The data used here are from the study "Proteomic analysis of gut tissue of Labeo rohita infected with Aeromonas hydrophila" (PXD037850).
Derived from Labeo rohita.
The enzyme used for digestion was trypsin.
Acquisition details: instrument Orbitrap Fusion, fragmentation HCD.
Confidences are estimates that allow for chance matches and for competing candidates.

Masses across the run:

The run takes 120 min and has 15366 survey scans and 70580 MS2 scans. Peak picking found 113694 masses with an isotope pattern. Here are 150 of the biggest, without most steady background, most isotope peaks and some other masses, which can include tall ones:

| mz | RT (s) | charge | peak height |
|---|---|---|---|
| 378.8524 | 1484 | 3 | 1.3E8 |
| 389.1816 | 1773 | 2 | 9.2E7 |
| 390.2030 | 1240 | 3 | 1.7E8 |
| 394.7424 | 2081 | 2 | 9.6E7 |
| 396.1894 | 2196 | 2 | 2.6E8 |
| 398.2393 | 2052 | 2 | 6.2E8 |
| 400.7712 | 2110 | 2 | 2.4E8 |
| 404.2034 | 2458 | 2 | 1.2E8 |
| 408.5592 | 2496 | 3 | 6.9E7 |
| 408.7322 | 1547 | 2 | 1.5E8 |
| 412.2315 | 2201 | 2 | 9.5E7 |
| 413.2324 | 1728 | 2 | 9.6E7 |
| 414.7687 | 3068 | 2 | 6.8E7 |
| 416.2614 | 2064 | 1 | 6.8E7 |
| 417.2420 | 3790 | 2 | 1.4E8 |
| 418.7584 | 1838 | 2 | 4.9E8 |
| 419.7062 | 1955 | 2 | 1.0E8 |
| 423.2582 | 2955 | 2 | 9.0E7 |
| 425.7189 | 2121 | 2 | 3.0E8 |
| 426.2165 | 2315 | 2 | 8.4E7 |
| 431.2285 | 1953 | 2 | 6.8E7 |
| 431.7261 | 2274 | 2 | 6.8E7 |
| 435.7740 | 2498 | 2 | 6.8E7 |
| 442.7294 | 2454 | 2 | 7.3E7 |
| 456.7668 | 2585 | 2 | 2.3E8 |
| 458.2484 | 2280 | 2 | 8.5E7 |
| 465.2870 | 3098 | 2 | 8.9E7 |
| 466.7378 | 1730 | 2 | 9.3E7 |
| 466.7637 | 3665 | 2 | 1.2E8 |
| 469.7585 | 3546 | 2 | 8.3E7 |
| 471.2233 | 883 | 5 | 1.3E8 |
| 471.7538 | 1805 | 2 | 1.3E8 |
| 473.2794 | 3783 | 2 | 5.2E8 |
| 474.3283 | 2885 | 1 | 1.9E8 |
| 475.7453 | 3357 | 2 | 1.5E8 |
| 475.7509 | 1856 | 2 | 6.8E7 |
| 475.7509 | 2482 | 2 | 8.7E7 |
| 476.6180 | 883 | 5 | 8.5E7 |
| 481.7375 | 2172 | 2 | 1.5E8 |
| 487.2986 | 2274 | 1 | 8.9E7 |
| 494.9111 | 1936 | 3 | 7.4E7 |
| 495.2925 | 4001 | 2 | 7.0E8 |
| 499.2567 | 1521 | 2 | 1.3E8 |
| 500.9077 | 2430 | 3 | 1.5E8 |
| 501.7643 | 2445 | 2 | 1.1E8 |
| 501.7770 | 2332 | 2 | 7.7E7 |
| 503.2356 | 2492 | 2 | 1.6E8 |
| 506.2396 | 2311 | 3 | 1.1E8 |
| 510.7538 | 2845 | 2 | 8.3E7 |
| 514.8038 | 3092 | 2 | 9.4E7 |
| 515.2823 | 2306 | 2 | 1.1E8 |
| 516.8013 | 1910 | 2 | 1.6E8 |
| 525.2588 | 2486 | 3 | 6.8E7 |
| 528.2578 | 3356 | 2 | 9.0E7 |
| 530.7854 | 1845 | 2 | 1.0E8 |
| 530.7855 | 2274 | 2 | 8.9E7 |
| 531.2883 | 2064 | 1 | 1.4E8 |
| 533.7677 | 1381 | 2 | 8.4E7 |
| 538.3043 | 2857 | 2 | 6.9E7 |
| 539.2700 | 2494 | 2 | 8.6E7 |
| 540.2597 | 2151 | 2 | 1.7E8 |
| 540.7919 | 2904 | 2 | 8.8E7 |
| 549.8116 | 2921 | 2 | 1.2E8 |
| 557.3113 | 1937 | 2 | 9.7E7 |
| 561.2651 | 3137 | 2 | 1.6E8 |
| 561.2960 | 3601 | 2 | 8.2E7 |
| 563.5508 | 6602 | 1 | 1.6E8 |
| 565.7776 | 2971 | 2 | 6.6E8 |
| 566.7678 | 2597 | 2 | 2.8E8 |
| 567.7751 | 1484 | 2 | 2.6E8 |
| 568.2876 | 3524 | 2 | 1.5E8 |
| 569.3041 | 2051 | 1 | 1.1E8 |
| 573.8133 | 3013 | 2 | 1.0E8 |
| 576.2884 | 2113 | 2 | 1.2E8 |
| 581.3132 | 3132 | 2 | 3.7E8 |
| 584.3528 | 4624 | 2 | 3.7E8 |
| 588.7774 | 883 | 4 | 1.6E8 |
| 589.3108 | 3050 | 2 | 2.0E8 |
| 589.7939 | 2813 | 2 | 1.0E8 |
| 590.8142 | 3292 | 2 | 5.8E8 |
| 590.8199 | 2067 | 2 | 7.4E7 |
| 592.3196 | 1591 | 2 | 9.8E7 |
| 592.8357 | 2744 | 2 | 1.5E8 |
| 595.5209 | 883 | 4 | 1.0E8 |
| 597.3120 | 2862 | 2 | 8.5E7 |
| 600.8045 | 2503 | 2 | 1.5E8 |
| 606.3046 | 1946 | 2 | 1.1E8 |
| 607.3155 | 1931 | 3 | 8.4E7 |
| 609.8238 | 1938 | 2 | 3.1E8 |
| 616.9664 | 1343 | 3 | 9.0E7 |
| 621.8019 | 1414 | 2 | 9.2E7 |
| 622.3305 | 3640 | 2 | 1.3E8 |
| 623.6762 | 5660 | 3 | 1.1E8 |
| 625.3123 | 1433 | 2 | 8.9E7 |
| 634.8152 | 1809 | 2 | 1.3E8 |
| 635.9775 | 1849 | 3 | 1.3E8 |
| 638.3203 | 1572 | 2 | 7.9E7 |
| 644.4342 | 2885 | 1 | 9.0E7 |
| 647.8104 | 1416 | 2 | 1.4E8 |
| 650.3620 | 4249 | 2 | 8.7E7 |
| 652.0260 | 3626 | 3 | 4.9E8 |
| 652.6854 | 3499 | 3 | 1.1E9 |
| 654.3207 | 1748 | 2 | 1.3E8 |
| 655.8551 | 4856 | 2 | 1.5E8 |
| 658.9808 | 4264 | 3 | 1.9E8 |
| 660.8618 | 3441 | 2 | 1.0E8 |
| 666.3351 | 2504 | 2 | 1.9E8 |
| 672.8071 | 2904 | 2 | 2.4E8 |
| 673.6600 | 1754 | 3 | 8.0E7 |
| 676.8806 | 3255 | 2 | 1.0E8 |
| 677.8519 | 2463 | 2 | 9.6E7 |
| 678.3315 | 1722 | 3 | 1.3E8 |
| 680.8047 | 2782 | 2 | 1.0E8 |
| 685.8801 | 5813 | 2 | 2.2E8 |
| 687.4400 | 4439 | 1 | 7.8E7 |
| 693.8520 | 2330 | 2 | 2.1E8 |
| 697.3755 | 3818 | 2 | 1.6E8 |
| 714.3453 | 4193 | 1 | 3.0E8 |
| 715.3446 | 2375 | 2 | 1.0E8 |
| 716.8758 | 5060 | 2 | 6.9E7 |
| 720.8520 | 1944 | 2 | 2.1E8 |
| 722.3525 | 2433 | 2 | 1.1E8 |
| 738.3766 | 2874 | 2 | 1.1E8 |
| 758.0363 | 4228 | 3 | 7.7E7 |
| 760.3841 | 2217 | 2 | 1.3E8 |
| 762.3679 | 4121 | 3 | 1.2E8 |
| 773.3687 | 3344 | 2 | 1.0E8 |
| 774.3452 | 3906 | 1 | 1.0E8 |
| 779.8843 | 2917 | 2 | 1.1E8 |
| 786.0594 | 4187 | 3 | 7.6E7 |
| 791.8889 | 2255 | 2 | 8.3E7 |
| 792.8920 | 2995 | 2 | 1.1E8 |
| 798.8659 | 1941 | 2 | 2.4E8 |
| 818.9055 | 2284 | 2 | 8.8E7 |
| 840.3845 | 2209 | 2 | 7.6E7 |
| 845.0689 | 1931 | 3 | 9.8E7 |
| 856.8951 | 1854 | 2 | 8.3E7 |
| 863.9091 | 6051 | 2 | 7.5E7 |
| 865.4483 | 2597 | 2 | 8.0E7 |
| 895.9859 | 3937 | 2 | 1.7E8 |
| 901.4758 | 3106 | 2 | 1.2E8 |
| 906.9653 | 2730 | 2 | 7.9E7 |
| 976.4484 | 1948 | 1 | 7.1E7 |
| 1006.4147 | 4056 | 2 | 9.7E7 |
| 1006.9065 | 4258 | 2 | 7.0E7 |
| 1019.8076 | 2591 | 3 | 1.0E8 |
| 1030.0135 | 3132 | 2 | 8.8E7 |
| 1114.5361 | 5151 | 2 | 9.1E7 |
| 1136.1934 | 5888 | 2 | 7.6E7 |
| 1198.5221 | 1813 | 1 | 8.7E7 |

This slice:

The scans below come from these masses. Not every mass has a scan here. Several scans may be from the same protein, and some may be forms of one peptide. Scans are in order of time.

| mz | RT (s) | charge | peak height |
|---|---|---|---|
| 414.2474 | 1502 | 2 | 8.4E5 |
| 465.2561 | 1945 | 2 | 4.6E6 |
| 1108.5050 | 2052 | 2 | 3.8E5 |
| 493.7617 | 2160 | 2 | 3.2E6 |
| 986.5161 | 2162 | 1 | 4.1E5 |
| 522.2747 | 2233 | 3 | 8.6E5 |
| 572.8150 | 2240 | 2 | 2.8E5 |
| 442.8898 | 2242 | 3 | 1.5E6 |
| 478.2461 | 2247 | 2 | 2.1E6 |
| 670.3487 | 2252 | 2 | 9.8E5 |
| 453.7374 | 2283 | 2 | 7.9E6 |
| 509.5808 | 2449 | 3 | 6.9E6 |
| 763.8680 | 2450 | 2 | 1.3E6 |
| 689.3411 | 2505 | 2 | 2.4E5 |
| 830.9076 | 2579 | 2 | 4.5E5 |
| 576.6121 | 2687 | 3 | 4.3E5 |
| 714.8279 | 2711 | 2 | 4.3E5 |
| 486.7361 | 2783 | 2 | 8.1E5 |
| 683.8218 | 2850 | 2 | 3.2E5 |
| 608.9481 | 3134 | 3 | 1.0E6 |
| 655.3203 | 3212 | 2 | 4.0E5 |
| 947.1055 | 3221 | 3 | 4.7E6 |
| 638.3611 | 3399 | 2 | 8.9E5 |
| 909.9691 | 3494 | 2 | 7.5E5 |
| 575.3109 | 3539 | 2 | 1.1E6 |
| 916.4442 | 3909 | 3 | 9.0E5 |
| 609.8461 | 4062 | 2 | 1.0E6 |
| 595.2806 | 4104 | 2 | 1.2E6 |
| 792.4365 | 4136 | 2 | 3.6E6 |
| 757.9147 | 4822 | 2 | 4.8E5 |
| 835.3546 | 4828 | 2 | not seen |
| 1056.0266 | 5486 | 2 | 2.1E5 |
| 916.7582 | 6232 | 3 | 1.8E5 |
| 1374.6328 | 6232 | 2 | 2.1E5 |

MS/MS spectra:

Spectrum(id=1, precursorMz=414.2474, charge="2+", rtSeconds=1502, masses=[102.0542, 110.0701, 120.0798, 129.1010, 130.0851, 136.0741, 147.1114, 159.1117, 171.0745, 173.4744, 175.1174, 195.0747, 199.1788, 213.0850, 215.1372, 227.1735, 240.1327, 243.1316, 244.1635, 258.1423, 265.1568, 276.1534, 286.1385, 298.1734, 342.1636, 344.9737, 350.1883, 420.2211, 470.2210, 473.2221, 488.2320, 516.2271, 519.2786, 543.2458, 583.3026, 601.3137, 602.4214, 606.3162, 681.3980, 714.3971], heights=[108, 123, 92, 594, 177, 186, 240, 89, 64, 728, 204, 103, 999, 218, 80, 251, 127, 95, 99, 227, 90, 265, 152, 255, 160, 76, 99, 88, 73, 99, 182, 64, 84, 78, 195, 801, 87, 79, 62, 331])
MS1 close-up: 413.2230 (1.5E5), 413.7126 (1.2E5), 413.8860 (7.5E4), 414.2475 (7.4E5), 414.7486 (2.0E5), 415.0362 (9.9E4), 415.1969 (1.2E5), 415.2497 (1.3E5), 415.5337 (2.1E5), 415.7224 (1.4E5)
Interpretation: LLDIPEK - 55%; IILDEPK - 5%
More than one peptide fits the precursor and some of the fragments.
Interpreted peaks (first sequence):
- 147.1114: y1 +K
- 276.1534: y2 +E
- 601.3137: y5 +DIP
- 714.3971: y6 +L
- 227.1735: b2 +LL
- 129.1010: y1-H2O
- 130.0851: y1-NH3
- 258.1423: y2-H2O
- 583.3026: y5-H2O
- 199.1788: a2
- 102.0542: Imm-E

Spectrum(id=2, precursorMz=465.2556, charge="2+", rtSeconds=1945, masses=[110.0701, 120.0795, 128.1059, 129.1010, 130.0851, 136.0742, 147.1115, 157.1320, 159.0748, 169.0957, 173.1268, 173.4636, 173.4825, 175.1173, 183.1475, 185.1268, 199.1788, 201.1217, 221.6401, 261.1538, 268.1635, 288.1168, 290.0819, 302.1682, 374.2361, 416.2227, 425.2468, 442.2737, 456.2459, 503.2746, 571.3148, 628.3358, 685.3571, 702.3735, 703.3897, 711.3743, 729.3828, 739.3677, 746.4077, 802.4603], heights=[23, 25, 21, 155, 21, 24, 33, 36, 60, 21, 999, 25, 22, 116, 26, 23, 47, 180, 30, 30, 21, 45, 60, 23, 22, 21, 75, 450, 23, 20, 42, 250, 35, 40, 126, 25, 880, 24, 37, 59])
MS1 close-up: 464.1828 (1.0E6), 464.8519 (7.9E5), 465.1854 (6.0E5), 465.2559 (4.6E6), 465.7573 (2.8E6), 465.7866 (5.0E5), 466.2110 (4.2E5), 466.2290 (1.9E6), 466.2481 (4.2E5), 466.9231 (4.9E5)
Interpretation: SITGEPAVR - 50%; SLTGEPVAR - 35%
More than one peptide fits the precursor and some of the fragments.
From: Copine-3 (H4Q32_020021, A0ABQ8LF95), if the peptide is right
Interpreted peaks (first sequence):
- 175.1173: y1 +R
- 442.2737: y4 +PAV
- 221.6401: y4^2
- 571.3148: y5 +E
- 628.3358: y6 +G
- 729.3828: y7 +T
- 201.1217: b2 +SI
- 302.1682: b3 +T
- 425.2468: y4-NH3
- 711.3743: y7-H2O
- 173.1268: a2
- 456.2459: p-H2O^2
- 159.0748: internal TG
- 169.0957: internal PA
- 268.1635: internal PAV
- 288.1168: internal TGE

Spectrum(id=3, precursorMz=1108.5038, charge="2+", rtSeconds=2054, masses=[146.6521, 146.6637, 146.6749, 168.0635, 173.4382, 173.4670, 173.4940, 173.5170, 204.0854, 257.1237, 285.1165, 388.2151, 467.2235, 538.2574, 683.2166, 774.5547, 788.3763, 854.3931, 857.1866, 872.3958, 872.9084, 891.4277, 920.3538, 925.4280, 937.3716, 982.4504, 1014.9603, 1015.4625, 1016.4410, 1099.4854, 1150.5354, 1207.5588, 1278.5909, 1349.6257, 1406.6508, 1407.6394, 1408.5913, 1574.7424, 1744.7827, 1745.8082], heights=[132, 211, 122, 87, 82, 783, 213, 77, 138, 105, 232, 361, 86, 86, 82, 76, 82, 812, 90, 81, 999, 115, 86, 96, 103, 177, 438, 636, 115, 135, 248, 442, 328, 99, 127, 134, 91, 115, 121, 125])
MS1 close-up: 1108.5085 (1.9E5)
Interpretation: unknown

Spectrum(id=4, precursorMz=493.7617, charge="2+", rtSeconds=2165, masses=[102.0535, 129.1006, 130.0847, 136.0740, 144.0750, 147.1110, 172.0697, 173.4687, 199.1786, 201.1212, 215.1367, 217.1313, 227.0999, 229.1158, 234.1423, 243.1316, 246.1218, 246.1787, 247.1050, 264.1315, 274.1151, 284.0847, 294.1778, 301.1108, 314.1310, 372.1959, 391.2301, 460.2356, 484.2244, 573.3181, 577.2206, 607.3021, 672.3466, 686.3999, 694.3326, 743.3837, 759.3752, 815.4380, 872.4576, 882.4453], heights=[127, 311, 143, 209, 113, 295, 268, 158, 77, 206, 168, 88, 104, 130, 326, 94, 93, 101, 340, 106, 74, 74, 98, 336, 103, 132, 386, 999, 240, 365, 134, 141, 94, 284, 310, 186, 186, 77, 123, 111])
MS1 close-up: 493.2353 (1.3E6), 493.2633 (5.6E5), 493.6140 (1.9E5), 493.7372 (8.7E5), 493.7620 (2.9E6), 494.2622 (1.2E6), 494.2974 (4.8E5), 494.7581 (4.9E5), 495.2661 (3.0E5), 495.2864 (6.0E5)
Interpretation: NGEILPESK - 99%
From: Beta-2-microglobulin (ROHU_025598, A0A498MRT9)
Interpreted peaks:
- 147.1110: y1 +K
- 234.1423: y2 +S
- 460.2356: y4 +PE
- 573.3181: y5 +L
- 686.3999: y6 +I
- 815.4380: y7 +E
- 872.4576: y8 +G
- 172.0697: b2 +NG
- 301.1108: b3 +E
- 129.1006: y1-H2O
- 130.0847: y1-NH3
- 284.0847: b3-NH3
- 607.3021: b6-NH3
- 144.0750: a2
- 215.1367: internal EI-CO
- 227.0999: internal PE
- 243.1316: internal EI
- 314.1310: internal PES
- 102.0535: Imm-E

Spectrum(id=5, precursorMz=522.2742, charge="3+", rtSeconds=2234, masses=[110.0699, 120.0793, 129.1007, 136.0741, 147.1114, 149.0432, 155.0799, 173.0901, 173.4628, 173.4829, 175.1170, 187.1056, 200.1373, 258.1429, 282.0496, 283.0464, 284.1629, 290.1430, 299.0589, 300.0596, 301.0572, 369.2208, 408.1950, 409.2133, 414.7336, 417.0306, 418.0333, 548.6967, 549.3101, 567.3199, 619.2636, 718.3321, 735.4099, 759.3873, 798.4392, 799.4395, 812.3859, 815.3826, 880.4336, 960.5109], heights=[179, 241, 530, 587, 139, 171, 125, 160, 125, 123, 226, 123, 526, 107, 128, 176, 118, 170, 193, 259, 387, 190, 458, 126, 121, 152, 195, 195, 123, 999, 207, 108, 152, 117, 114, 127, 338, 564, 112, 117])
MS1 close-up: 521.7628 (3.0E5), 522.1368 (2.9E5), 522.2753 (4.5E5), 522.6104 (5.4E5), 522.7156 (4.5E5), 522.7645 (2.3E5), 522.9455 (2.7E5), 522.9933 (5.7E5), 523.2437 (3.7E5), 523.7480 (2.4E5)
Interpretation: EAFEKPQPAPTPPR - 90%
From: mitogen-activated protein kinase kinase (H4Q32_016345, A0ABQ8M6W3)
Interpreted peaks:
- 175.1170: y1 +R
- 369.2208: y3 +PP
- 567.3199: y5 +PT
- 284.1629: y5^2
- 735.4099: y7 +PA
- 960.5109: y9 +PQ
- 549.3101: y5-H2O
- 812.3859: b7-H2O
- 173.0901: a2
- 120.0793: Imm-F

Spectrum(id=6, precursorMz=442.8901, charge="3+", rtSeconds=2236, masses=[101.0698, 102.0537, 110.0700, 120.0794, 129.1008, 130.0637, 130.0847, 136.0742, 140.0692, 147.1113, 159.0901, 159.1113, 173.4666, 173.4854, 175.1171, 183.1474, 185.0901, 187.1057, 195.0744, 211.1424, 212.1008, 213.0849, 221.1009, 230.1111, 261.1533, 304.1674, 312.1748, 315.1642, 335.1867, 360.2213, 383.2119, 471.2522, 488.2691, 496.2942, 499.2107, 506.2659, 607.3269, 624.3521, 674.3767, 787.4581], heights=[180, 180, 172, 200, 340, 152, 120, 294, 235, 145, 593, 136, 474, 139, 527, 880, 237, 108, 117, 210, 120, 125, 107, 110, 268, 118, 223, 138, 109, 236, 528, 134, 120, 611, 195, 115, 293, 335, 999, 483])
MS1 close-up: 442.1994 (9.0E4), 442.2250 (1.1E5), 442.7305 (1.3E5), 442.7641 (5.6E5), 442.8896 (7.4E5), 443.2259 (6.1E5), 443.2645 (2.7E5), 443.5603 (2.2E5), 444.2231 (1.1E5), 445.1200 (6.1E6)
Interpretation: QTETGWQLAHR - 99%
From: Copine-3 (H4Q32_020021, A0ABQ8LF95)
Interpreted peaks:
- 175.1171: y1 +R
- 312.1748: y2 +H
- 383.2119: y3 +A
- 496.2942: y4 +L
- 624.3521: y5 +Q
- 230.1111: b2 +QT
- 607.3269: y5-NH3
- 304.1674: y5-NH3^2
- 212.1008: b2-H2O
- 213.0849: b2-NH3
- 499.2107: b5-H2O
- 101.0698: a1
- 102.0537: Imm-E
- 110.0700: Imm-H
- 159.0901: Imm-W

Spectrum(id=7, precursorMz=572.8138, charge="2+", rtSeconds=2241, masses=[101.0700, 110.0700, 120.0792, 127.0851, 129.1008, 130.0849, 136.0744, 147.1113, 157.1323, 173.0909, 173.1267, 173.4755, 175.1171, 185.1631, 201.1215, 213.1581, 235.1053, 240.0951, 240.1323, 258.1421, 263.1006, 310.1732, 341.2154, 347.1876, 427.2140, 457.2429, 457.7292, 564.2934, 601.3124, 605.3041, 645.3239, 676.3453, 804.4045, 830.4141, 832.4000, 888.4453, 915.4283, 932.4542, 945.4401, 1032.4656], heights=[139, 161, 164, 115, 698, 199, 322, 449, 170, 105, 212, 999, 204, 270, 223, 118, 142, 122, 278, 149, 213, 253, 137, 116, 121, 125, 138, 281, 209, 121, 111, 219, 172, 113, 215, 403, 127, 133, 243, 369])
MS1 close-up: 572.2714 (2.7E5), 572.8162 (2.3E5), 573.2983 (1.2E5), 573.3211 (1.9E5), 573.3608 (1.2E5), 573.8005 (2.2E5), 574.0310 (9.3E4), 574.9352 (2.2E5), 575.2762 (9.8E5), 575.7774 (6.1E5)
Interpretation: VLQQALSEEK - 99%
From: Active breakpoint cluster region-related isoform X1 (ROHU_023317, A0A498MMF4)
Interpreted peaks:
- 147.1113: y1 +K
- 605.3041: y5
- 676.3453: y6 +A
- 804.4045: y7 +Q
- 932.4542: y8 +Q
- 213.1581: b2 +VL
- 341.2154: b3 +Q
- 129.1008: y1-H2O
- 130.0849: y1-NH3
- 258.1421: y2-H2O
- 915.4283: y8-NH3
- 457.7292: y8-H2O^2
- 185.1631: a2
- 564.2934: p-NH3^2
- 101.0700: Imm-Q

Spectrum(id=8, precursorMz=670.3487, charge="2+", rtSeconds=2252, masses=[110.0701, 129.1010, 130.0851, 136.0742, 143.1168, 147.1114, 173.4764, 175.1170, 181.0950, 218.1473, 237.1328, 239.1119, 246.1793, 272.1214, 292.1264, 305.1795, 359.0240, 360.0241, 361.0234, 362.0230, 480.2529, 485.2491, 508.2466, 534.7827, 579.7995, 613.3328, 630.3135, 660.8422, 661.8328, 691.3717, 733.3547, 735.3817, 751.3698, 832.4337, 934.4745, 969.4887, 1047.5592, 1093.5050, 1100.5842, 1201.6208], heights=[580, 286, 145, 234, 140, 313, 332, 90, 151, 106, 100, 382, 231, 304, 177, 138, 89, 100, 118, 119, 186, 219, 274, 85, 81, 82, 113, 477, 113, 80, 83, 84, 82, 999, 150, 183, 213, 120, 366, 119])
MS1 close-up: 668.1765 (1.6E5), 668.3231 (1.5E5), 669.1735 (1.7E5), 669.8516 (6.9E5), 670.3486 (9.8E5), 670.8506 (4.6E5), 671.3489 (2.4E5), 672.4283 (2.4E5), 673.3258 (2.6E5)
Interpretation: DGVVHPSLTESAK - 99%
From: Complex I assembly factor ACAD9, mitochondrial (ROHU_025381, A0A498MK72)
Interpreted peaks:
- 147.1114: y1 +K
- 218.1473: y2 +A
- 305.1795: y3 +S
- 735.3817: y7
- 832.4337: y8 +P
- 969.4887: y9 +H
- 485.2491: y9^2
- 534.7827: y10^2 +V
- 272.1214: b3 +DGV
- 508.2466: b5 +VH
- 129.1010: y1-H2O
- 130.0851: y1-NH3
- 480.2529: a5
- 661.8328: p-NH3^2
- 237.1328: internal VH
- 110.0701: Imm-H

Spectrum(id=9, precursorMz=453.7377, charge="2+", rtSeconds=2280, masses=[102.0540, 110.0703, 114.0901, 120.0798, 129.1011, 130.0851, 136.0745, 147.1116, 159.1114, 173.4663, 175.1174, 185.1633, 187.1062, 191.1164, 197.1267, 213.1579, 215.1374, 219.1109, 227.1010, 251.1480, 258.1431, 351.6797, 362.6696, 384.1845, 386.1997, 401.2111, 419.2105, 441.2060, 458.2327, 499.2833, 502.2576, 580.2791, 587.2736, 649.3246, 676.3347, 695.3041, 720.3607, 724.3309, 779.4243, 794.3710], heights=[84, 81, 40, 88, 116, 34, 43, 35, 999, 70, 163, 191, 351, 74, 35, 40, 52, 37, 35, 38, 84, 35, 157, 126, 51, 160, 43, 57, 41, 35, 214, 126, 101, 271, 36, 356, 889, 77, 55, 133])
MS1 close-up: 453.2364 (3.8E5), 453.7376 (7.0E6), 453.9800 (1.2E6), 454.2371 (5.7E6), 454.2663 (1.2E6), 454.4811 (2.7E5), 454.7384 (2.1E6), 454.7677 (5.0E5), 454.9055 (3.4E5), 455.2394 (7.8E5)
Interpretation: SVAFTPER - 99%
From: Beta-2-microglobulin (ROHU_025598, A0A498MRT9)
Interpreted peaks:
- 175.1174: y1 +R
- 401.2111: y3 +PE
- 502.2576: y4 +T
- 649.3246: y5 +F
- 720.3607: y6 +A
- 187.1062: b2 +SV
- 258.1431: b3 +A
- 384.1845: y3-NH3
- 351.6797: y6-H2O^2
- 159.1114: a2
- 191.1164: internal AF-CO
- 219.1109: internal AF
- 227.1010: internal PE
- 102.0540: Imm-E
- 120.0798: Imm-F

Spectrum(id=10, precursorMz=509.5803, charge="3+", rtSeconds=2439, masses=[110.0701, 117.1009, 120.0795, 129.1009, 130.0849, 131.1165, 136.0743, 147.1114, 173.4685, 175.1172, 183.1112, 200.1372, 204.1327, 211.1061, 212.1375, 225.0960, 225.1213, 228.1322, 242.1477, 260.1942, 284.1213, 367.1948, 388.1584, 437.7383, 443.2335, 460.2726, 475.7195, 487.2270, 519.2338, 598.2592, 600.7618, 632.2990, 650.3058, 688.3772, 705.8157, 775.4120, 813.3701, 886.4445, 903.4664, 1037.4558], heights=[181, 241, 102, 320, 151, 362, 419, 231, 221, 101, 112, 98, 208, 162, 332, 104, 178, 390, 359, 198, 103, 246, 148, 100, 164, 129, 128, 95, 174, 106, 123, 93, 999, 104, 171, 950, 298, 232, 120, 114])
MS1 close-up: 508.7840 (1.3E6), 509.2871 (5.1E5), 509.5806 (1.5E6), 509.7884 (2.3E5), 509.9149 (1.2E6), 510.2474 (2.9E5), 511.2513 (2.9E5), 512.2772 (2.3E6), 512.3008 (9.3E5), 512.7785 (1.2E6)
Interpretation: VQVYSHYPGEYGK - 99%
From: Beta-2-microglobulin (ROHU_025598, A0A498MRT9)
Interpreted peaks:
- 147.1114: y1 +K
- 204.1327: y2 +G
- 367.1948: y3 +Y
- 650.3058: y6 +PGE
- 813.3701: y7 +Y
- 475.7195: y8^2 +H
- 1037.4558: y9 +S
- 519.2338: y9^2
- 600.7618: y10^2 +Y
- 228.1322: b2 +VQ
- 129.1009: y1-H2O
- 130.0849: y1-NH3
- 632.2990: y6-H2O
- 705.8157: y12-NH3^2
- 211.1061: b2-NH3
- 200.1372: a2
- 225.0960: internal SH
- 284.1213: internal PGE
- 388.1584: internal YSH
- 487.2270: internal VYSH
- 110.0701: Imm-H
- 136.0743: Imm-Y

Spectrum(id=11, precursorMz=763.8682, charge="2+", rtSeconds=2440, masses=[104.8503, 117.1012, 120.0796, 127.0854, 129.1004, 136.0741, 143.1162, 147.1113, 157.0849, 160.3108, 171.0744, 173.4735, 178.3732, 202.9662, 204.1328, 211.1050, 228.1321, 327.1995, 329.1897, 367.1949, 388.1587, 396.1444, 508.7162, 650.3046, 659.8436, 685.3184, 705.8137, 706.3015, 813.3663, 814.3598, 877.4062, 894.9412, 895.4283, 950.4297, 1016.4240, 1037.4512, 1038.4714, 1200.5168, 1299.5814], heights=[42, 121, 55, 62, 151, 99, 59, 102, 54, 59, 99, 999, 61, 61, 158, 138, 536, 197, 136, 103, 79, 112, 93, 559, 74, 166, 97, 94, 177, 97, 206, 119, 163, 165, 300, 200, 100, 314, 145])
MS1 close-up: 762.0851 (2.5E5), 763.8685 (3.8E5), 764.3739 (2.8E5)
Same neutral mass as scan 10, in a different charge state and at about the same time. Recurring here: scan 10's b2, y1, y2, y3, y6, y7 and y9.
Interpretation: VQVYSHYPGEYGK - 99%
From: Beta-2-microglobulin (ROHU_025598, A0A498MRT9)
Interpreted peaks:
- 147.1113: y1 +K
- 204.1328: y2 +G
- 367.1949: y3 +Y
- 650.3046: y6 +PGE
- 813.3663: y7 +Y
- 950.4297: y8 +H
- 1037.4512: y9 +S
- 1200.5168: y10 +Y
- 1299.5814: y11 +V
- 228.1321: b2 +VQ
- 327.1995: b3 +V
- 877.4062: b7
- 129.1004: y1-H2O
- 705.8137: y12-NH3^2
- 211.1050: b2-NH3
- 388.1587: internal YSH
- 136.0741: Imm-Y

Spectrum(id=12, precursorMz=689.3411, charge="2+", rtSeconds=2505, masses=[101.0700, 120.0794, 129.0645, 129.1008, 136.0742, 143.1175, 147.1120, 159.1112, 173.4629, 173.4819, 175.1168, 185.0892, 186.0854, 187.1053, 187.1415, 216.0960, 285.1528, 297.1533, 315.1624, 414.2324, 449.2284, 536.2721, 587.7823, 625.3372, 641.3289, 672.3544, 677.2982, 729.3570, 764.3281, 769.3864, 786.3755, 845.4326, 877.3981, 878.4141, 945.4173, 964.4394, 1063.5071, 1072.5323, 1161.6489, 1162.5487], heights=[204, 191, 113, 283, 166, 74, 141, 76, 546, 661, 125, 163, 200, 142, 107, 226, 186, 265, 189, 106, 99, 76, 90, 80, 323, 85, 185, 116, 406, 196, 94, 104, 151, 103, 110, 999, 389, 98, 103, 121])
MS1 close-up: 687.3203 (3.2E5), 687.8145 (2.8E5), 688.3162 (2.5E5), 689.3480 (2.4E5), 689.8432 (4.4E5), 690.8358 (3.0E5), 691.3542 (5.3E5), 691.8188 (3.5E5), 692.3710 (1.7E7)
Interpretation: VSQVSLSNEC(cam)VR - 99%
From: Glypican-1 (ROHU_005484, A0A498N4S2)
Interpreted peaks:
- 175.1168: y1 +R
- 677.2982: y5
- 764.3281: y6 +S
- 964.4394: y8 +SL
- 1063.5071: y9 +V
- 187.1053: b2 +VS
- 315.1624: b3 +Q
- 414.2324: b4 +V
- 297.1533: b3-H2O
- 159.1112: a2
- 101.0700: Imm-Q

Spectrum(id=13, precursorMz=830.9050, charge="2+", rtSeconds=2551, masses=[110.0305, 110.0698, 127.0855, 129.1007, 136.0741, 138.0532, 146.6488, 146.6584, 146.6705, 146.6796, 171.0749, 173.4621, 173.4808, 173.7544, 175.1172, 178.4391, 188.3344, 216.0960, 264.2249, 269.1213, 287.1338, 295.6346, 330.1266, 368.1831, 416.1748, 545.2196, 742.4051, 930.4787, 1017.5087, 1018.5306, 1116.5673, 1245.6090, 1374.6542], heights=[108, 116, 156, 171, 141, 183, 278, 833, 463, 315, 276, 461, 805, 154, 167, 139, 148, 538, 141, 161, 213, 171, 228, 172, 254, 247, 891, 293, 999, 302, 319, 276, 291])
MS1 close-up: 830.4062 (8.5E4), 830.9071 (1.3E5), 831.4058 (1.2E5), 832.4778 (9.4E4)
Interpretation: NTAEEVSSTPGAQLEK - 90%
From: Glypican-1 (ROHU_005484, A0A498N4S2)
Interpreted peaks:
- 742.4051: y7
- 930.4787: y9 +ST
- 1017.5087: y10 +S
- 1116.5673: y11 +V
- 1245.6090: y12 +E
- 1374.6542: y13 +E
- 216.0960: b2 +NT
- 287.1338: b3 +A
- 416.1748: b4 +E
- 545.2196: b5 +E
- 129.1007: y1-H2O
- 269.1213: b3-H2O
- 330.1266: internal AEE

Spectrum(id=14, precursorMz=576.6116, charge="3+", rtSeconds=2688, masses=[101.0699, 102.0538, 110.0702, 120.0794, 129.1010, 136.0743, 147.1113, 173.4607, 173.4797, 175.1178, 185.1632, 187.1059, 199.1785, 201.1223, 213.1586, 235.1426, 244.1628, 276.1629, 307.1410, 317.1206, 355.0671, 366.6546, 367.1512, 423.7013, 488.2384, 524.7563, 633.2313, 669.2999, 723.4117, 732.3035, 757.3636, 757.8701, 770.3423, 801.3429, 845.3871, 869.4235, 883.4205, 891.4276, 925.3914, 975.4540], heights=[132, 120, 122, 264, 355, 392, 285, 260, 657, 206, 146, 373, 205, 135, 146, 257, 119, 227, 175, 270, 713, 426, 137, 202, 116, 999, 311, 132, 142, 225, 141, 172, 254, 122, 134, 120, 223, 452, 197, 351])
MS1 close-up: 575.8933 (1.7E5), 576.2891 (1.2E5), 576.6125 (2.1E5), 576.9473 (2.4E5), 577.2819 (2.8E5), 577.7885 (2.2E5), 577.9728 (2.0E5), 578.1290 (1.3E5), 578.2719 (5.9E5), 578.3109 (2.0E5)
Interpretation: NHDHEVLLTNTFC(cam)K - 99%
From: Complex I assembly factor ACAD9, mitochondrial (ROHU_025381, A0A498MK72)
Interpreted peaks:
- 147.1113: y1 +K
- 307.1410: y2 +C(cam)
- 669.2999: y5 +NTF
- 770.3423: y6 +T
- 883.4205: y7 +L
- 633.2313: b5
- 317.1206: b5^2
- 732.3035: b6 +V
- 366.6546: b6^2
- 845.3871: b7 +L
- 129.1010: y1-H2O
- 102.0538: Imm-E
- 110.0702: Imm-H
- 120.0794: Imm-F

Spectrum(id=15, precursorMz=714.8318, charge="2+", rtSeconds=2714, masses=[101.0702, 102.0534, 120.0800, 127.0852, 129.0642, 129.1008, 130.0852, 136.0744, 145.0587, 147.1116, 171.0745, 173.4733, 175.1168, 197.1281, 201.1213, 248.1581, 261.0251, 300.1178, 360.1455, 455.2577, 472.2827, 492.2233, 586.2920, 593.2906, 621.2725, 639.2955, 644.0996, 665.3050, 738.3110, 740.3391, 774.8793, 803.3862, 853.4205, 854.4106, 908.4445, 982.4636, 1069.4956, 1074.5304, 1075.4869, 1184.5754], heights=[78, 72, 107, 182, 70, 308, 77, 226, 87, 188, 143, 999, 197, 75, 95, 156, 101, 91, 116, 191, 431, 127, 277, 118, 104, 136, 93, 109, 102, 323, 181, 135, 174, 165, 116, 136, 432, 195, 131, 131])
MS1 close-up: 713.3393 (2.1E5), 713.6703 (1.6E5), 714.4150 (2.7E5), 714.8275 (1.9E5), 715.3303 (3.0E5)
Interpretation: GSNTSEITFEDTK - 99%
From: Complex I assembly factor ACAD9, mitochondrial (ROHU_025381, A0A498MK72)
Interpreted peaks:
- 147.1116: y1 +K
- 248.1581: y2 +T
- 492.2233: y4 +ED
- 639.2955: y5 +F
- 740.3391: y6 +T
- 853.4205: y7 +I
- 982.4636: y8 +E
- 1069.4956: y9 +S
- 145.0587: b2 +GS
- 360.1455: b4 +NT
- 129.1008: y1-H2O
- 130.0852: y1-NH3
- 102.0534: Imm-E
- 120.0800: Imm-F

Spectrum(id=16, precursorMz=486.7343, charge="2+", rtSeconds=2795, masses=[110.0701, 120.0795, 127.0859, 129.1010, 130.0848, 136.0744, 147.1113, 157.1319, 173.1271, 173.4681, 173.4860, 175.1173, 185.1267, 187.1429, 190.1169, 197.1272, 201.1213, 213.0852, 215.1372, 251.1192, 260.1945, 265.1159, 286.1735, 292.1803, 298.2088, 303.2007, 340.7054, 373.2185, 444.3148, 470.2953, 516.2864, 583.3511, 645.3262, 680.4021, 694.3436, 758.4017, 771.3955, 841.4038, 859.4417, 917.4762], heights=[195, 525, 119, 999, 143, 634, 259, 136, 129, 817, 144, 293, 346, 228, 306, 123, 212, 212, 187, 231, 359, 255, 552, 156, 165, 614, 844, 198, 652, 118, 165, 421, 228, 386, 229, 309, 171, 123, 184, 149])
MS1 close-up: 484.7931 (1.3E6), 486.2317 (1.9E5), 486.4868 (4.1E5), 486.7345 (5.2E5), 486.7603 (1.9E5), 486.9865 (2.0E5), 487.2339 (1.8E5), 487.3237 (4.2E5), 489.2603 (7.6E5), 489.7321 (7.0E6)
Interpretation: MFVEYQR - 45%
From: Lipopolysaccharide-responsive and beige-like anchor (ROHU_036527, A0A498N1F6), if the peptide is right
Interpreted peaks:
- 175.1173: y1 +R
- 694.3436: y5
- 841.4038: y6 +F
- 251.1192: a2
- 120.0795: Imm-F
- 136.0744: Imm-Y

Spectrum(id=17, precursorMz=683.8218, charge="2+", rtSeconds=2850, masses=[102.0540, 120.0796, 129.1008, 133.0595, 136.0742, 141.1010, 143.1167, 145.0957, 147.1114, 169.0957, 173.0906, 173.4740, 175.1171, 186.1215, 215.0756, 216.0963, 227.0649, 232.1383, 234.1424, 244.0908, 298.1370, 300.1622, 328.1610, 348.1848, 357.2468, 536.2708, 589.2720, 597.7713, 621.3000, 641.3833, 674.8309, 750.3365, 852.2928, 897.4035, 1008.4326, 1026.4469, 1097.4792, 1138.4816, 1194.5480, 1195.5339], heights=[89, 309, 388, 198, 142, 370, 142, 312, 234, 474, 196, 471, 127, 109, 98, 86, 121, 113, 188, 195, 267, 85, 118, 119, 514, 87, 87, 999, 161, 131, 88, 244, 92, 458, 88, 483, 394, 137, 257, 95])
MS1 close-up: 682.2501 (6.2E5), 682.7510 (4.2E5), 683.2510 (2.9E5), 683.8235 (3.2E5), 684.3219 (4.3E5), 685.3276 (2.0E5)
Interpretation: TAPAEFEC(cam)INSK - 99%
From: Copine-3 (H4Q32_020021, A0ABQ8LF95)
Interpreted peaks:
- 147.1114: y1 +K
- 234.1424: y2 +S
- 348.1848: y3 +N
- 621.3000: y5 +C(cam)I
- 750.3365: y6 +E
- 897.4035: y7 +F
- 1026.4469: y8 +E
- 1097.4792: y9 +A
- 597.7713: y10^2 +P
- 173.0906: b2 +TA
- 129.1008: y1-H2O
- 1008.4326: y8-H2O
- 145.0957: a2
- 141.1010: internal AP-CO
- 169.0957: internal AP
- 298.1370: internal PAE
- 102.0540: Imm-E
- 120.0796: Imm-F

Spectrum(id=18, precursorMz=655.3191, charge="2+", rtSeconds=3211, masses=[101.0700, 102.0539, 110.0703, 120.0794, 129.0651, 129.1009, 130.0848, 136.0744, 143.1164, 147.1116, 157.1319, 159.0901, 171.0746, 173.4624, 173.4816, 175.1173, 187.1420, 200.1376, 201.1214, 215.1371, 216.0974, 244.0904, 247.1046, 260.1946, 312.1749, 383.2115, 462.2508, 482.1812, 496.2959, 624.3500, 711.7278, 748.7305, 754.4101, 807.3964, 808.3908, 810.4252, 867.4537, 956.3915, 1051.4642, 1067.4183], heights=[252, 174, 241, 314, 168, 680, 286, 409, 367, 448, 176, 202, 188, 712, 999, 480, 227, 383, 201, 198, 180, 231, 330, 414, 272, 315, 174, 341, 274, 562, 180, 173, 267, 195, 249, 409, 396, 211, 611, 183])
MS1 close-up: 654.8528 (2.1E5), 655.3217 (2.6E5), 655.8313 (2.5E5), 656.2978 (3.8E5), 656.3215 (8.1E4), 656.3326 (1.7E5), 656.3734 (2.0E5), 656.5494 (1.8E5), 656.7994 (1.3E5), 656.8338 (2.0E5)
Compared with scan 6, the neutral mass is about 17.02 Da lighter. The peaks in common include that scan's y1, y2, y3, y4 and y5.
Interpretation: (pyro)-QTETGWQLAHR - 99%
From: Copine-3 (H4Q32_020021, A0ABQ8LF95)
Interpreted peaks:
- 175.1173: y1 +R
- 312.1749: y2 +H
- 383.2115: y3 +A
- 496.2959: y4 +L
- 624.3500: y5 +Q
- 810.4252: y6 +W
- 867.4537: y7 +G
- 482.1812: b5-H2O
- 101.0700: Imm-Q
- 102.0539: Imm-E
- 110.0703: Imm-H
- 159.0901: Imm-W

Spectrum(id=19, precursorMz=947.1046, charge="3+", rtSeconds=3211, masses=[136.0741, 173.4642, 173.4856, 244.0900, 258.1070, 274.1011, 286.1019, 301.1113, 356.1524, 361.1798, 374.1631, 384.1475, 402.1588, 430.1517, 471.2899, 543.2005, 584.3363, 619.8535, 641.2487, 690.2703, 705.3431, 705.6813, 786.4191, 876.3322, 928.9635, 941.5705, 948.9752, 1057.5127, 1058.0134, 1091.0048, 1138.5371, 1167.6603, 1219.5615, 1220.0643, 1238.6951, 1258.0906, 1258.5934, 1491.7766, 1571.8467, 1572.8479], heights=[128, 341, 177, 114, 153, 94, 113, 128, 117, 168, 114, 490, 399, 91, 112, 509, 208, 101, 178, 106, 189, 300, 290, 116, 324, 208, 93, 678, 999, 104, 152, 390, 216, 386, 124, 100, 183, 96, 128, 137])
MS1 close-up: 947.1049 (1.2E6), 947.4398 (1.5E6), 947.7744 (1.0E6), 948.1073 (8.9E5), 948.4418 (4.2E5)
Interpretation: unassigned

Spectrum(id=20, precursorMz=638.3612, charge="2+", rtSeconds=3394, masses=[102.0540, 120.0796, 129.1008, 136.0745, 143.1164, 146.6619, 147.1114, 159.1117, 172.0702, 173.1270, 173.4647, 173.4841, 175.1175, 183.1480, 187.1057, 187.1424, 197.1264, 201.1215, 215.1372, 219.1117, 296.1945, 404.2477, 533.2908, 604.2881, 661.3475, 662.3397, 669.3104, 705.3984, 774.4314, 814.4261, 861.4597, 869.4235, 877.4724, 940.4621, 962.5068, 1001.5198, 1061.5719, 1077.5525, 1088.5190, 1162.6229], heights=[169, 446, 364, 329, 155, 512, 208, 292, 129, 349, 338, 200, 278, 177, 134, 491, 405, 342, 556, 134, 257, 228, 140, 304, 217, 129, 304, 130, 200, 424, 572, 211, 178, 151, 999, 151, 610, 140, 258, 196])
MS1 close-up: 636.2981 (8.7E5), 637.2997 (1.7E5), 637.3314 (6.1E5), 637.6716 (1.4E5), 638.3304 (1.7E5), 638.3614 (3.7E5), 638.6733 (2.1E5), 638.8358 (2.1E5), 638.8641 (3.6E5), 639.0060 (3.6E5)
Interpretation: LTVTSLQESGLK - 75%
Interpreted peaks:
- 147.1114: y1 +K
- 404.2477: y4 +SGL
- 533.2908: y5 +E
- 661.3475: y6 +Q
- 774.4314: y7 +L
- 861.4597: y8 +S
- 962.5068: y9 +T
- 1061.5719: y10 +V
- 1162.6229: y11 +T
- 215.1372: b2 +LT
- 129.1008: y1-H2O
- 197.1264: b2-H2O
- 296.1945: b3-H2O
- 187.1424: a2
- 173.1270: internal TV-CO
- 201.1215: internal TV
- 102.0540: Imm-E

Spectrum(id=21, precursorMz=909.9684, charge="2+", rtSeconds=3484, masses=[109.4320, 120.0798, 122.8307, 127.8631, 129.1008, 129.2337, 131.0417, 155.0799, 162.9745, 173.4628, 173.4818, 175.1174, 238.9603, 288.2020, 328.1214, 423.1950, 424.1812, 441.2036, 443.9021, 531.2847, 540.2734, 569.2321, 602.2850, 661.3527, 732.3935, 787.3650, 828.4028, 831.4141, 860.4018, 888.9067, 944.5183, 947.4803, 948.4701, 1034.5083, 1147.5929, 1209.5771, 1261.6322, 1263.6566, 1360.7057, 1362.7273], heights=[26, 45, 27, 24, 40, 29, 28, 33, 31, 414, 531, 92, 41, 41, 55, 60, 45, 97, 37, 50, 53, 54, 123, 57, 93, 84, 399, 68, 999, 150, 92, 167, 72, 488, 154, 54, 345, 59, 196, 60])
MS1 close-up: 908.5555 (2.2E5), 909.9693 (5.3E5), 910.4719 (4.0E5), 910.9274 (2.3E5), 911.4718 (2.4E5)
Interpretation: GSGGSIVNISSQASQSALR - 99%
From: L-xylulose reductase (ROHU_005776, A0A498NAW3)
Interpreted peaks:
- 175.1174: y1 +R
- 288.2020: y2 +L
- 661.3527: y6
- 732.3935: y7 +A
- 947.4803: y9 +SQ
- 1034.5083: y10 +S
- 1147.5929: y11 +I
- 1261.6322: y12 +N
- 1360.7057: y13 +V
- 328.1214: b5-H2O
- 441.2036: b6-H2O
- 540.2734: b7-H2O

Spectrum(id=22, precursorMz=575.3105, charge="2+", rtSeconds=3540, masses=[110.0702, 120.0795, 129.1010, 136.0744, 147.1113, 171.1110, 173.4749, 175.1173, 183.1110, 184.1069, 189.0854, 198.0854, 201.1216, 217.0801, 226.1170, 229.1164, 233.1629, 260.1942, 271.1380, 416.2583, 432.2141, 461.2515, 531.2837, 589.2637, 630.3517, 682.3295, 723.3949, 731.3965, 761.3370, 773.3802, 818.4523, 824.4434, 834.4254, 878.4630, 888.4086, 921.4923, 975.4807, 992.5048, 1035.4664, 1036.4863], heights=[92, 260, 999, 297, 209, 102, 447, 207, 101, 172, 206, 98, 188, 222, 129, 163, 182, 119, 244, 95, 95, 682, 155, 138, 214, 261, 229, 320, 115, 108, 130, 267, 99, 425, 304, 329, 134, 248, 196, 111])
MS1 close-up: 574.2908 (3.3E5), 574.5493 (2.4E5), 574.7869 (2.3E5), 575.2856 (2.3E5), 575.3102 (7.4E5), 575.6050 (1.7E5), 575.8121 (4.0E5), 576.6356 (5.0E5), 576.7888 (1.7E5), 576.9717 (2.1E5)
Interpretation: LDPTNTTFLK - 99%
From: Olfactomedin-4-like protein (ROHU_036769, A0A498MQW5)
Interpreted peaks:
- 147.1113: y1 +K
- 260.1942: y2 +L
- 723.3949: y6
- 824.4434: y7 +T
- 921.4923: y8 +P
- 461.2515: y8^2
- 229.1164: b2 +LD
- 129.1010: y1-H2O
- 201.1216: a2
- 120.0795: Imm-F

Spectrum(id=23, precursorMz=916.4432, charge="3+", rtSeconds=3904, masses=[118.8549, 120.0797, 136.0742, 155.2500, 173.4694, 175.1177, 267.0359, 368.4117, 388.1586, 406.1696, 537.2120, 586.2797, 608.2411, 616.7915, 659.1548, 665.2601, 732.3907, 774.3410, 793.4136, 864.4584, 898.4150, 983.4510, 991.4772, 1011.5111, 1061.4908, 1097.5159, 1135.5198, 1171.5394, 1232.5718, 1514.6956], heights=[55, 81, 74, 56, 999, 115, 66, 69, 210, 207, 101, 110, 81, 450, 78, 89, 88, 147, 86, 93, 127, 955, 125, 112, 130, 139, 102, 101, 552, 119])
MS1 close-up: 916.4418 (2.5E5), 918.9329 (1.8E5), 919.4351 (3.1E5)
Interpretation: LATGEHIAAFC(cam)LTEPGSGSDAASVQTR selected as M+1 - 90%
From: Complex I assembly factor ACAD9, mitochondrial (ROHU_025381, A0A498MK72)
Interpreted peaks:
- 175.1177: y1 +R
- 732.3907: y7
- 991.4772: y10 +GSD
- 1135.5198: y12 +GS
- 1232.5718: y13 +P
- 616.7915: y13^2
- 793.4136: b8
- 864.4584: b9 +A
- 1011.5111: b10 +F
- 1171.5394: b11 +C(cam)
- 586.2797: b11^2
- 1514.6956: b14 +LTE
- 1061.4908: y11-NH3
- 120.0797: Imm-F

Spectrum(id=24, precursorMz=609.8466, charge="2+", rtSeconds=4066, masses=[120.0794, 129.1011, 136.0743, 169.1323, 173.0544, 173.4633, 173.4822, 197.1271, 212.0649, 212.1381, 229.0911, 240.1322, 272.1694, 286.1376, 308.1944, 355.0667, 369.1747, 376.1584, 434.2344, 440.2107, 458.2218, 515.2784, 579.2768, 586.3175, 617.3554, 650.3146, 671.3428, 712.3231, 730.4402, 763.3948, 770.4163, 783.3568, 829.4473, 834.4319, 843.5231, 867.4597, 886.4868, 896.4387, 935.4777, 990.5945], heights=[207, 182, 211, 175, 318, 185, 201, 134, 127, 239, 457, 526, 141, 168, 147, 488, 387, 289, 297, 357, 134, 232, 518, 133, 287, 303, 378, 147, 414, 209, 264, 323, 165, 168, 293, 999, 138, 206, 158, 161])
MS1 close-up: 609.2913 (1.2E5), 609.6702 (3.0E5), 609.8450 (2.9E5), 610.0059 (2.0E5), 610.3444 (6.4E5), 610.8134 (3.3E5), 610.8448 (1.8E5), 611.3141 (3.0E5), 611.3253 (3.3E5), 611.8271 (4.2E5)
Interpretation: NNFLLTQLQK - 90%
From: Complex I assembly factor ACAD9, mitochondrial (ROHU_025381, A0A498MK72)
Interpreted peaks:
- 617.3554: y5
- 730.4402: y6 +L
- 843.5231: y7 +L
- 990.5945: y8 +F
- 229.0911: b2 +NN
- 376.1584: b3 +F
- 129.1011: y1-H2O
- 212.0649: b2-NH3
- 120.0794: Imm-F

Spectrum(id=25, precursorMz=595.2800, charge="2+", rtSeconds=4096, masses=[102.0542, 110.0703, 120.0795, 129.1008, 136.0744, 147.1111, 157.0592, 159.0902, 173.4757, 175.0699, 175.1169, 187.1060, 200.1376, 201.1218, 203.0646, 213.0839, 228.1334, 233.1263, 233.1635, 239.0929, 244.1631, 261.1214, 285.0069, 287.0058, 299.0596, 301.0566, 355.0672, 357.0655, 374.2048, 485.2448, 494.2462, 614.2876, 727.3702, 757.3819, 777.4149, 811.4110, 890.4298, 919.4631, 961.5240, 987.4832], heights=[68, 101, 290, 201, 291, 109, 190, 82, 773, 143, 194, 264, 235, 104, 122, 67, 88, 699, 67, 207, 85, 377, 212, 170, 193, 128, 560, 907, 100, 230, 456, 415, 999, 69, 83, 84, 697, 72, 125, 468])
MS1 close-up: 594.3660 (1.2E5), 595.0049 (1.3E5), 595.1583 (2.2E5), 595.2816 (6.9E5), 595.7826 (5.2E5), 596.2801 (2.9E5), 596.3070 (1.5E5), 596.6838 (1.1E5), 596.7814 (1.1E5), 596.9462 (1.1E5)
Interpretation: SDPYLEFYR - 99%
From: Copine-3 (H4Q32_020021, A0ABQ8LF95)
Interpreted peaks:
- 175.1169: y1 +R
- 485.2448: y3 +FY
- 614.2876: y4 +E
- 727.3702: y5 +L
- 890.4298: y6 +Y
- 987.4832: y7 +P
- 494.2462: y7^2
- 203.0646: b2 +SD
- 175.0699: a2
- 213.0839: internal DP
- 233.1263: internal PY-CO
- 261.1214: internal PY
- 374.2048: internal PYL
- 102.0542: Imm-E
- 120.0795: Imm-F
- 136.0744: Imm-Y

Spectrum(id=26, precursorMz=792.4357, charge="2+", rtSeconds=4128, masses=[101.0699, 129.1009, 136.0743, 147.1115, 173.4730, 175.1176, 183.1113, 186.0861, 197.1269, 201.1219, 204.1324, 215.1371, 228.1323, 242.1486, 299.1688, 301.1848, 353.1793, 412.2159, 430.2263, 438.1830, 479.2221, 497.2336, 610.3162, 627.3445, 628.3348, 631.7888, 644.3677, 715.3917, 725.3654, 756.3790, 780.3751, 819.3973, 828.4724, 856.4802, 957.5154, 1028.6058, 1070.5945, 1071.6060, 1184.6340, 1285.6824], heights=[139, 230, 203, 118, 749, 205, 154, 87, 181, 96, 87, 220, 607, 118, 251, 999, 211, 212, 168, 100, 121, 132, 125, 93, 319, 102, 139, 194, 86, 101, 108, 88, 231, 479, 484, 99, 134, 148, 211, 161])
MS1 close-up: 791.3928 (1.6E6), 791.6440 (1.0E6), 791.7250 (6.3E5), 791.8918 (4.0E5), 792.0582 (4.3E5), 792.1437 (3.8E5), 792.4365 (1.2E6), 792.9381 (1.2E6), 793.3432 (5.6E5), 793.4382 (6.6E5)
Interpretation: LNATNIELATIEPGK - 99%
From: Proteasome subunit alpha type-5 (H4Q32_023245, A0ABQ8MB21)
Interpreted peaks:
- 147.1115: y1 +K
- 204.1324: y2 +G
- 301.1848: y3 +P
- 430.2263: y4 +E
- 715.3917: y7 +ATI
- 828.4724: y8 +L
- 957.5154: y9 +E
- 1070.5945: y10 +I
- 1184.6340: y11 +N
- 1285.6824: y12 +T
- 228.1323: b2 +LN
- 299.1688: b3 +A
- 627.3445: b6 +TNI
- 756.3790: b7 +E
- 129.1009: y1-H2O
- 412.2159: y4-H2O
- 497.2336: b5-NH3
- 610.3162: b6-NH3
- 186.0861: internal NA
- 197.1269: internal TI-H2O
- 215.1371: internal TI
- 1071.6060: y10+i

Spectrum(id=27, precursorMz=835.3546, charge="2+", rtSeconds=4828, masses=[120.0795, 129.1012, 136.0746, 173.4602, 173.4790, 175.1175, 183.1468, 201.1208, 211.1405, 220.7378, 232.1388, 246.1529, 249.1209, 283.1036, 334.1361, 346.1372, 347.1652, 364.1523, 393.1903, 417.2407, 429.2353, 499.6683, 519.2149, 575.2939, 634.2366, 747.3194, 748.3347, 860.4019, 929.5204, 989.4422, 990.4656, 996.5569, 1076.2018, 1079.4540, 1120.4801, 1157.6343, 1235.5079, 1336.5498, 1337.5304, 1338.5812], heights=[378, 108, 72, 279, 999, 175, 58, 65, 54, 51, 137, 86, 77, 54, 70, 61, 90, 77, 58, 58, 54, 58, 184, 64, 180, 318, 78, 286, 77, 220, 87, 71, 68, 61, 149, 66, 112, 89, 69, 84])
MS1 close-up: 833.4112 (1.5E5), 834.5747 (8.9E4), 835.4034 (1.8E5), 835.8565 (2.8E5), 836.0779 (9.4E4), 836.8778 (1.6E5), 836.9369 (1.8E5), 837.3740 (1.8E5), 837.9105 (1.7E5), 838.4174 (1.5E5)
Interpretation: ADFTDMEILDGDDGR - 99%
From: Copine-3 (H4Q32_020021, A0ABQ8LF95)
Interpreted peaks:
- 175.1175: y1 +R
- 232.1388: y2 +G
- 347.1652: y3 +D
- 519.2149: y5 +GD
- 634.2366: y6 +D
- 747.3194: y7 +L
- 860.4019: y8 +I
- 989.4422: y9 +E
- 1120.4801: y10 +M
- 1235.5079: y11 +D
- 1336.5498: y12 +T
- 334.1361: b3 +ADF
- 249.1209: internal FT
- 120.0795: Imm-F

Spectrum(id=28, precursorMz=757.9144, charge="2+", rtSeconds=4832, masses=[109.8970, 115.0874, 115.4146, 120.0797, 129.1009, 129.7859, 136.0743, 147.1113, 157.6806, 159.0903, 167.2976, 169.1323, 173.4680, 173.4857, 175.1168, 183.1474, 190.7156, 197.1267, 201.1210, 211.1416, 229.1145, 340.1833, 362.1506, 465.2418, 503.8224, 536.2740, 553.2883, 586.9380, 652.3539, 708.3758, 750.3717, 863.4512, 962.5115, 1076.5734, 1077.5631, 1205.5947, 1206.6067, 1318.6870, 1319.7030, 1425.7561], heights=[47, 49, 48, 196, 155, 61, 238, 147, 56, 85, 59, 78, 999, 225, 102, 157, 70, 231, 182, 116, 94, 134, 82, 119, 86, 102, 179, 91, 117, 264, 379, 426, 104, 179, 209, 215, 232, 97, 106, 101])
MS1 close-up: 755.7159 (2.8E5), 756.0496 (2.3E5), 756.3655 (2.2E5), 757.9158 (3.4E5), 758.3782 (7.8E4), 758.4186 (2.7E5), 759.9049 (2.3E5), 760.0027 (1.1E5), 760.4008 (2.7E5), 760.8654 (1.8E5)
Interpretation: VPIENVIGEVGGGFK - 99%
From: Complex I assembly factor ACAD9, mitochondrial (ROHU_025381, A0A498MK72)
Interpreted peaks:
- 147.1113: y1 +K
- 465.2418: y5
- 750.3717: y8 +GEV
- 863.4512: y9 +I
- 962.5115: y10 +V
- 1076.5734: y11 +N
- 1205.5947: y12 +E
- 1318.6870: y13 +I
- 708.3758: y14^2 +P
- 197.1267: b2 +VP
- 553.2883: b5 +IEN
- 652.3539: b6 +V
- 129.1009: y1-H2O
- 536.2740: b5-NH3
- 169.1323: a2
- 183.1474: internal PI-CO
- 201.1210: internal EV-CO
- 211.1416: internal PI
- 229.1145: internal EV
- 340.1833: internal PIE
- 120.0797: Imm-F
- 1206.6067: y12+i

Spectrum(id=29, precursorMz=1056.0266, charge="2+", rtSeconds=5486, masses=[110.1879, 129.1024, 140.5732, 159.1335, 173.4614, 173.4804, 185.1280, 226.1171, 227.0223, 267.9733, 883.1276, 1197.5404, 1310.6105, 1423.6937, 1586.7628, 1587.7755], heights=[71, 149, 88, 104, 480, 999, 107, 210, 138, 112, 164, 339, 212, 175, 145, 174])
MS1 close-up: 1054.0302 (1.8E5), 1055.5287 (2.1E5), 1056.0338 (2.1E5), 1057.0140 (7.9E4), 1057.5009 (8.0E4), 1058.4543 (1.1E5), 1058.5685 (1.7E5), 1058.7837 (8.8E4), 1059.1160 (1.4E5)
Interpretation: ALN(deam)PQYIIGEEYLEC(cam)VAK - 50%; ALNPQYIIGEEYLEC(cam)VAK selected as M+1 - 30%; ALNPQ(deam)YIIGEEYLEC(cam)VAK - 5%
Either deamidation, or the instrument picked a heavier isotope.
From: Glypican-1 (ROHU_005484, A0A498N4S2)
Interpreted peaks (first sequence):
- 1197.5404: y10
- 1310.6105: y11 +I
- 1423.6937: y12 +I
- 1586.7628: y13 +Y
- 185.1280: b2 +AL
- 129.1024: y1-H2O
- 1587.7755: y13+i

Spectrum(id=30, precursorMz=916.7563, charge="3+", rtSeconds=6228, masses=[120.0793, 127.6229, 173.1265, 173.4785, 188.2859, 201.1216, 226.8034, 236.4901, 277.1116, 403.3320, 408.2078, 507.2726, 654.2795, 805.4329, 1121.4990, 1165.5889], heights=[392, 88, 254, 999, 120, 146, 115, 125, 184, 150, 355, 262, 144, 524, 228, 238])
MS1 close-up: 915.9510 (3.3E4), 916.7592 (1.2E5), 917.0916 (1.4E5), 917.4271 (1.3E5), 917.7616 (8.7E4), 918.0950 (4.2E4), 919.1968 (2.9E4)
Interpretation: TVDLSDDDFLGEFEC(cam)SLGQIVSSSK - 90%
From: Copine-3 (H4Q32_020021, A0ABQ8LF95)
Interpreted peaks:
- 408.2078: y4
- 507.2726: y5 +V
- 805.4329: y8 +GQI
- 1165.5889: y11 +C(cam)SL
- 201.1216: b2 +TV
- 1121.4990: b10
- 173.1265: a2
- 120.0793: Imm-F

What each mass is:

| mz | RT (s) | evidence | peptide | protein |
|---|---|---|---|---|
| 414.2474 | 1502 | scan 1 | LLDIPEK (uncertain) | - |
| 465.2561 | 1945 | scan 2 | SITGEPAVR (only a guess) | Copine-3 (A0ABQ8LF95), if the peptide is right |
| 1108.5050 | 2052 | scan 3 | unlabelled | - |
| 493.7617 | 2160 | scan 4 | NGEILPESK | Beta-2-microglobulin (A0A498MRT9) |
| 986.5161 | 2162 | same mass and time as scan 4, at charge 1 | NGEILPESK | Beta-2-microglobulin (A0A498MRT9) |
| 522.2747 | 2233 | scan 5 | EAFEKPQPAPTPPR | mitogen-activated protein kinase kinase (A0ABQ8M6W3) |
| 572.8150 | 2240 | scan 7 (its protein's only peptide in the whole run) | VLQQALSEEK | Active breakpoint cluster region-related isoform X1 (A0A498MMF4) (rests on one peptide) |
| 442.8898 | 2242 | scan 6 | QTETGWQLAHR | Copine-3 (A0ABQ8LF95) |
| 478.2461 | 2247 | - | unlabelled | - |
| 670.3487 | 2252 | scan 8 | DGVVHPSLTESAK | Complex I assembly factor ACAD9, mitochondrial (A0A498MK72) |
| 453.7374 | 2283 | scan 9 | SVAFTPER | Beta-2-microglobulin (A0A498MRT9) |
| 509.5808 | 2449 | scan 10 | VQVYSHYPGEYGK | Beta-2-microglobulin (A0A498MRT9) |
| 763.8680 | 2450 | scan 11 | VQVYSHYPGEYGK | Beta-2-microglobulin (A0A498MRT9) |
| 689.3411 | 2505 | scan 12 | VSQVSLSNEC(cam)VR | Glypican-1 (A0A498N4S2) |
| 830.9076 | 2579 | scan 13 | NTAEEVSSTPGAQLEK | Glypican-1 (A0A498N4S2) |
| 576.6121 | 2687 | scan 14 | NHDHEVLLTNTFC(cam)K | Complex I assembly factor ACAD9, mitochondrial (A0A498MK72) |
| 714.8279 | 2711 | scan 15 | GSNTSEITFEDTK | Complex I assembly factor ACAD9, mitochondrial (A0A498MK72) |
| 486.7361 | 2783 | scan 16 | MFVEYQR (only a guess) | Lipopolysaccharide-responsive and beige-like anchor (A0A498N1F6), if the peptide is right |
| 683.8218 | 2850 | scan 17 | TAPAEFEC(cam)INSK | Copine-3 (A0ABQ8LF95) |
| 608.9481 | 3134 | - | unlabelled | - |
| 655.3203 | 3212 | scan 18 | (pyro)-QTETGWQLAHR | Copine-3 (A0ABQ8LF95) |
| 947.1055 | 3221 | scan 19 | unlabelled | - |
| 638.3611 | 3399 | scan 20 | LTVTSLQESGLK (uncertain) | - |
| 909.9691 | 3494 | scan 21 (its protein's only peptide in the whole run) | GSGGSIVNISSQASQSALR | L-xylulose reductase (A0A498NAW3) (rests on one peptide) |
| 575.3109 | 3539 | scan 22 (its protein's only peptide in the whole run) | LDPTNTTFLK | Olfactomedin-4-like protein (A0A498MQW5) (rests on one peptide) |
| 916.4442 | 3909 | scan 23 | LATGEHIAAFC(cam)LTEPGSGSDAASVQTR selected as M+1 | Complex I assembly factor ACAD9, mitochondrial (A0A498MK72) |
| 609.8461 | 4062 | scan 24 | NNFLLTQLQK | Complex I assembly factor ACAD9, mitochondrial (A0A498MK72) |
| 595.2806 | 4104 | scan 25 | SDPYLEFYR | Copine-3 (A0ABQ8LF95) |
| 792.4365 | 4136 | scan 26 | LNATNIELATIEPGK | Proteasome subunit alpha type-5 (A0ABQ8MB21) |
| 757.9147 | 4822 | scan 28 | VPIENVIGEVGGGFK | Complex I assembly factor ACAD9, mitochondrial (A0A498MK72) |
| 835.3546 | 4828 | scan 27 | ADFTDMEILDGDDGR | Copine-3 (A0ABQ8LF95) |
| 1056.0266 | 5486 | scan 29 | ALN(deam)PQYIIGEEYLEC(cam)VAK (uncertain) | Glypican-1 (A0A498N4S2) |
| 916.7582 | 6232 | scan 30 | TVDLSDDDFLGEFEC(cam)SLGQIVSSSK | Copine-3 (A0ABQ8LF95) |
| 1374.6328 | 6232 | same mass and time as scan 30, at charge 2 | TVDLSDDDFLGEFEC(cam)SLGQIVSSSK | Copine-3 (A0ABQ8LF95) |

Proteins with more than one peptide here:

- Scans 4, 9, 10 and 11: 3 peptides of Beta-2-microglobulin (ROHU_025598, A0A498MRT9). These scans cover residues 288-300, 323-331 and 348-355 of its 378 residues.
- Scans 6, 17, 18, 25, 27 and 30: 5 peptides of Copine-3 (H4Q32_020021, A0ABQ8LF95). These scans cover residues 86-110, 159-178, 241-252 and 458-472 of its 541 residues. Scan 2 may belong here too.
- Scans 8, 14, 15, 23, 24 and 28: 6 peptides of Complex I assembly factor ACAD9, mitochondrial (ROHU_025381, A0A498MK72). These scans cover residues 100-126, 198-225, 418-430, 491-504 and 510-519 of its 552 residues.
- Scans 12, 13 and 29: 3 peptides of Glypican-1 (ROHU_005484, A0A498N4S2). These scans cover residues 154-171, 214-225 and 338-353 of its 525 residues.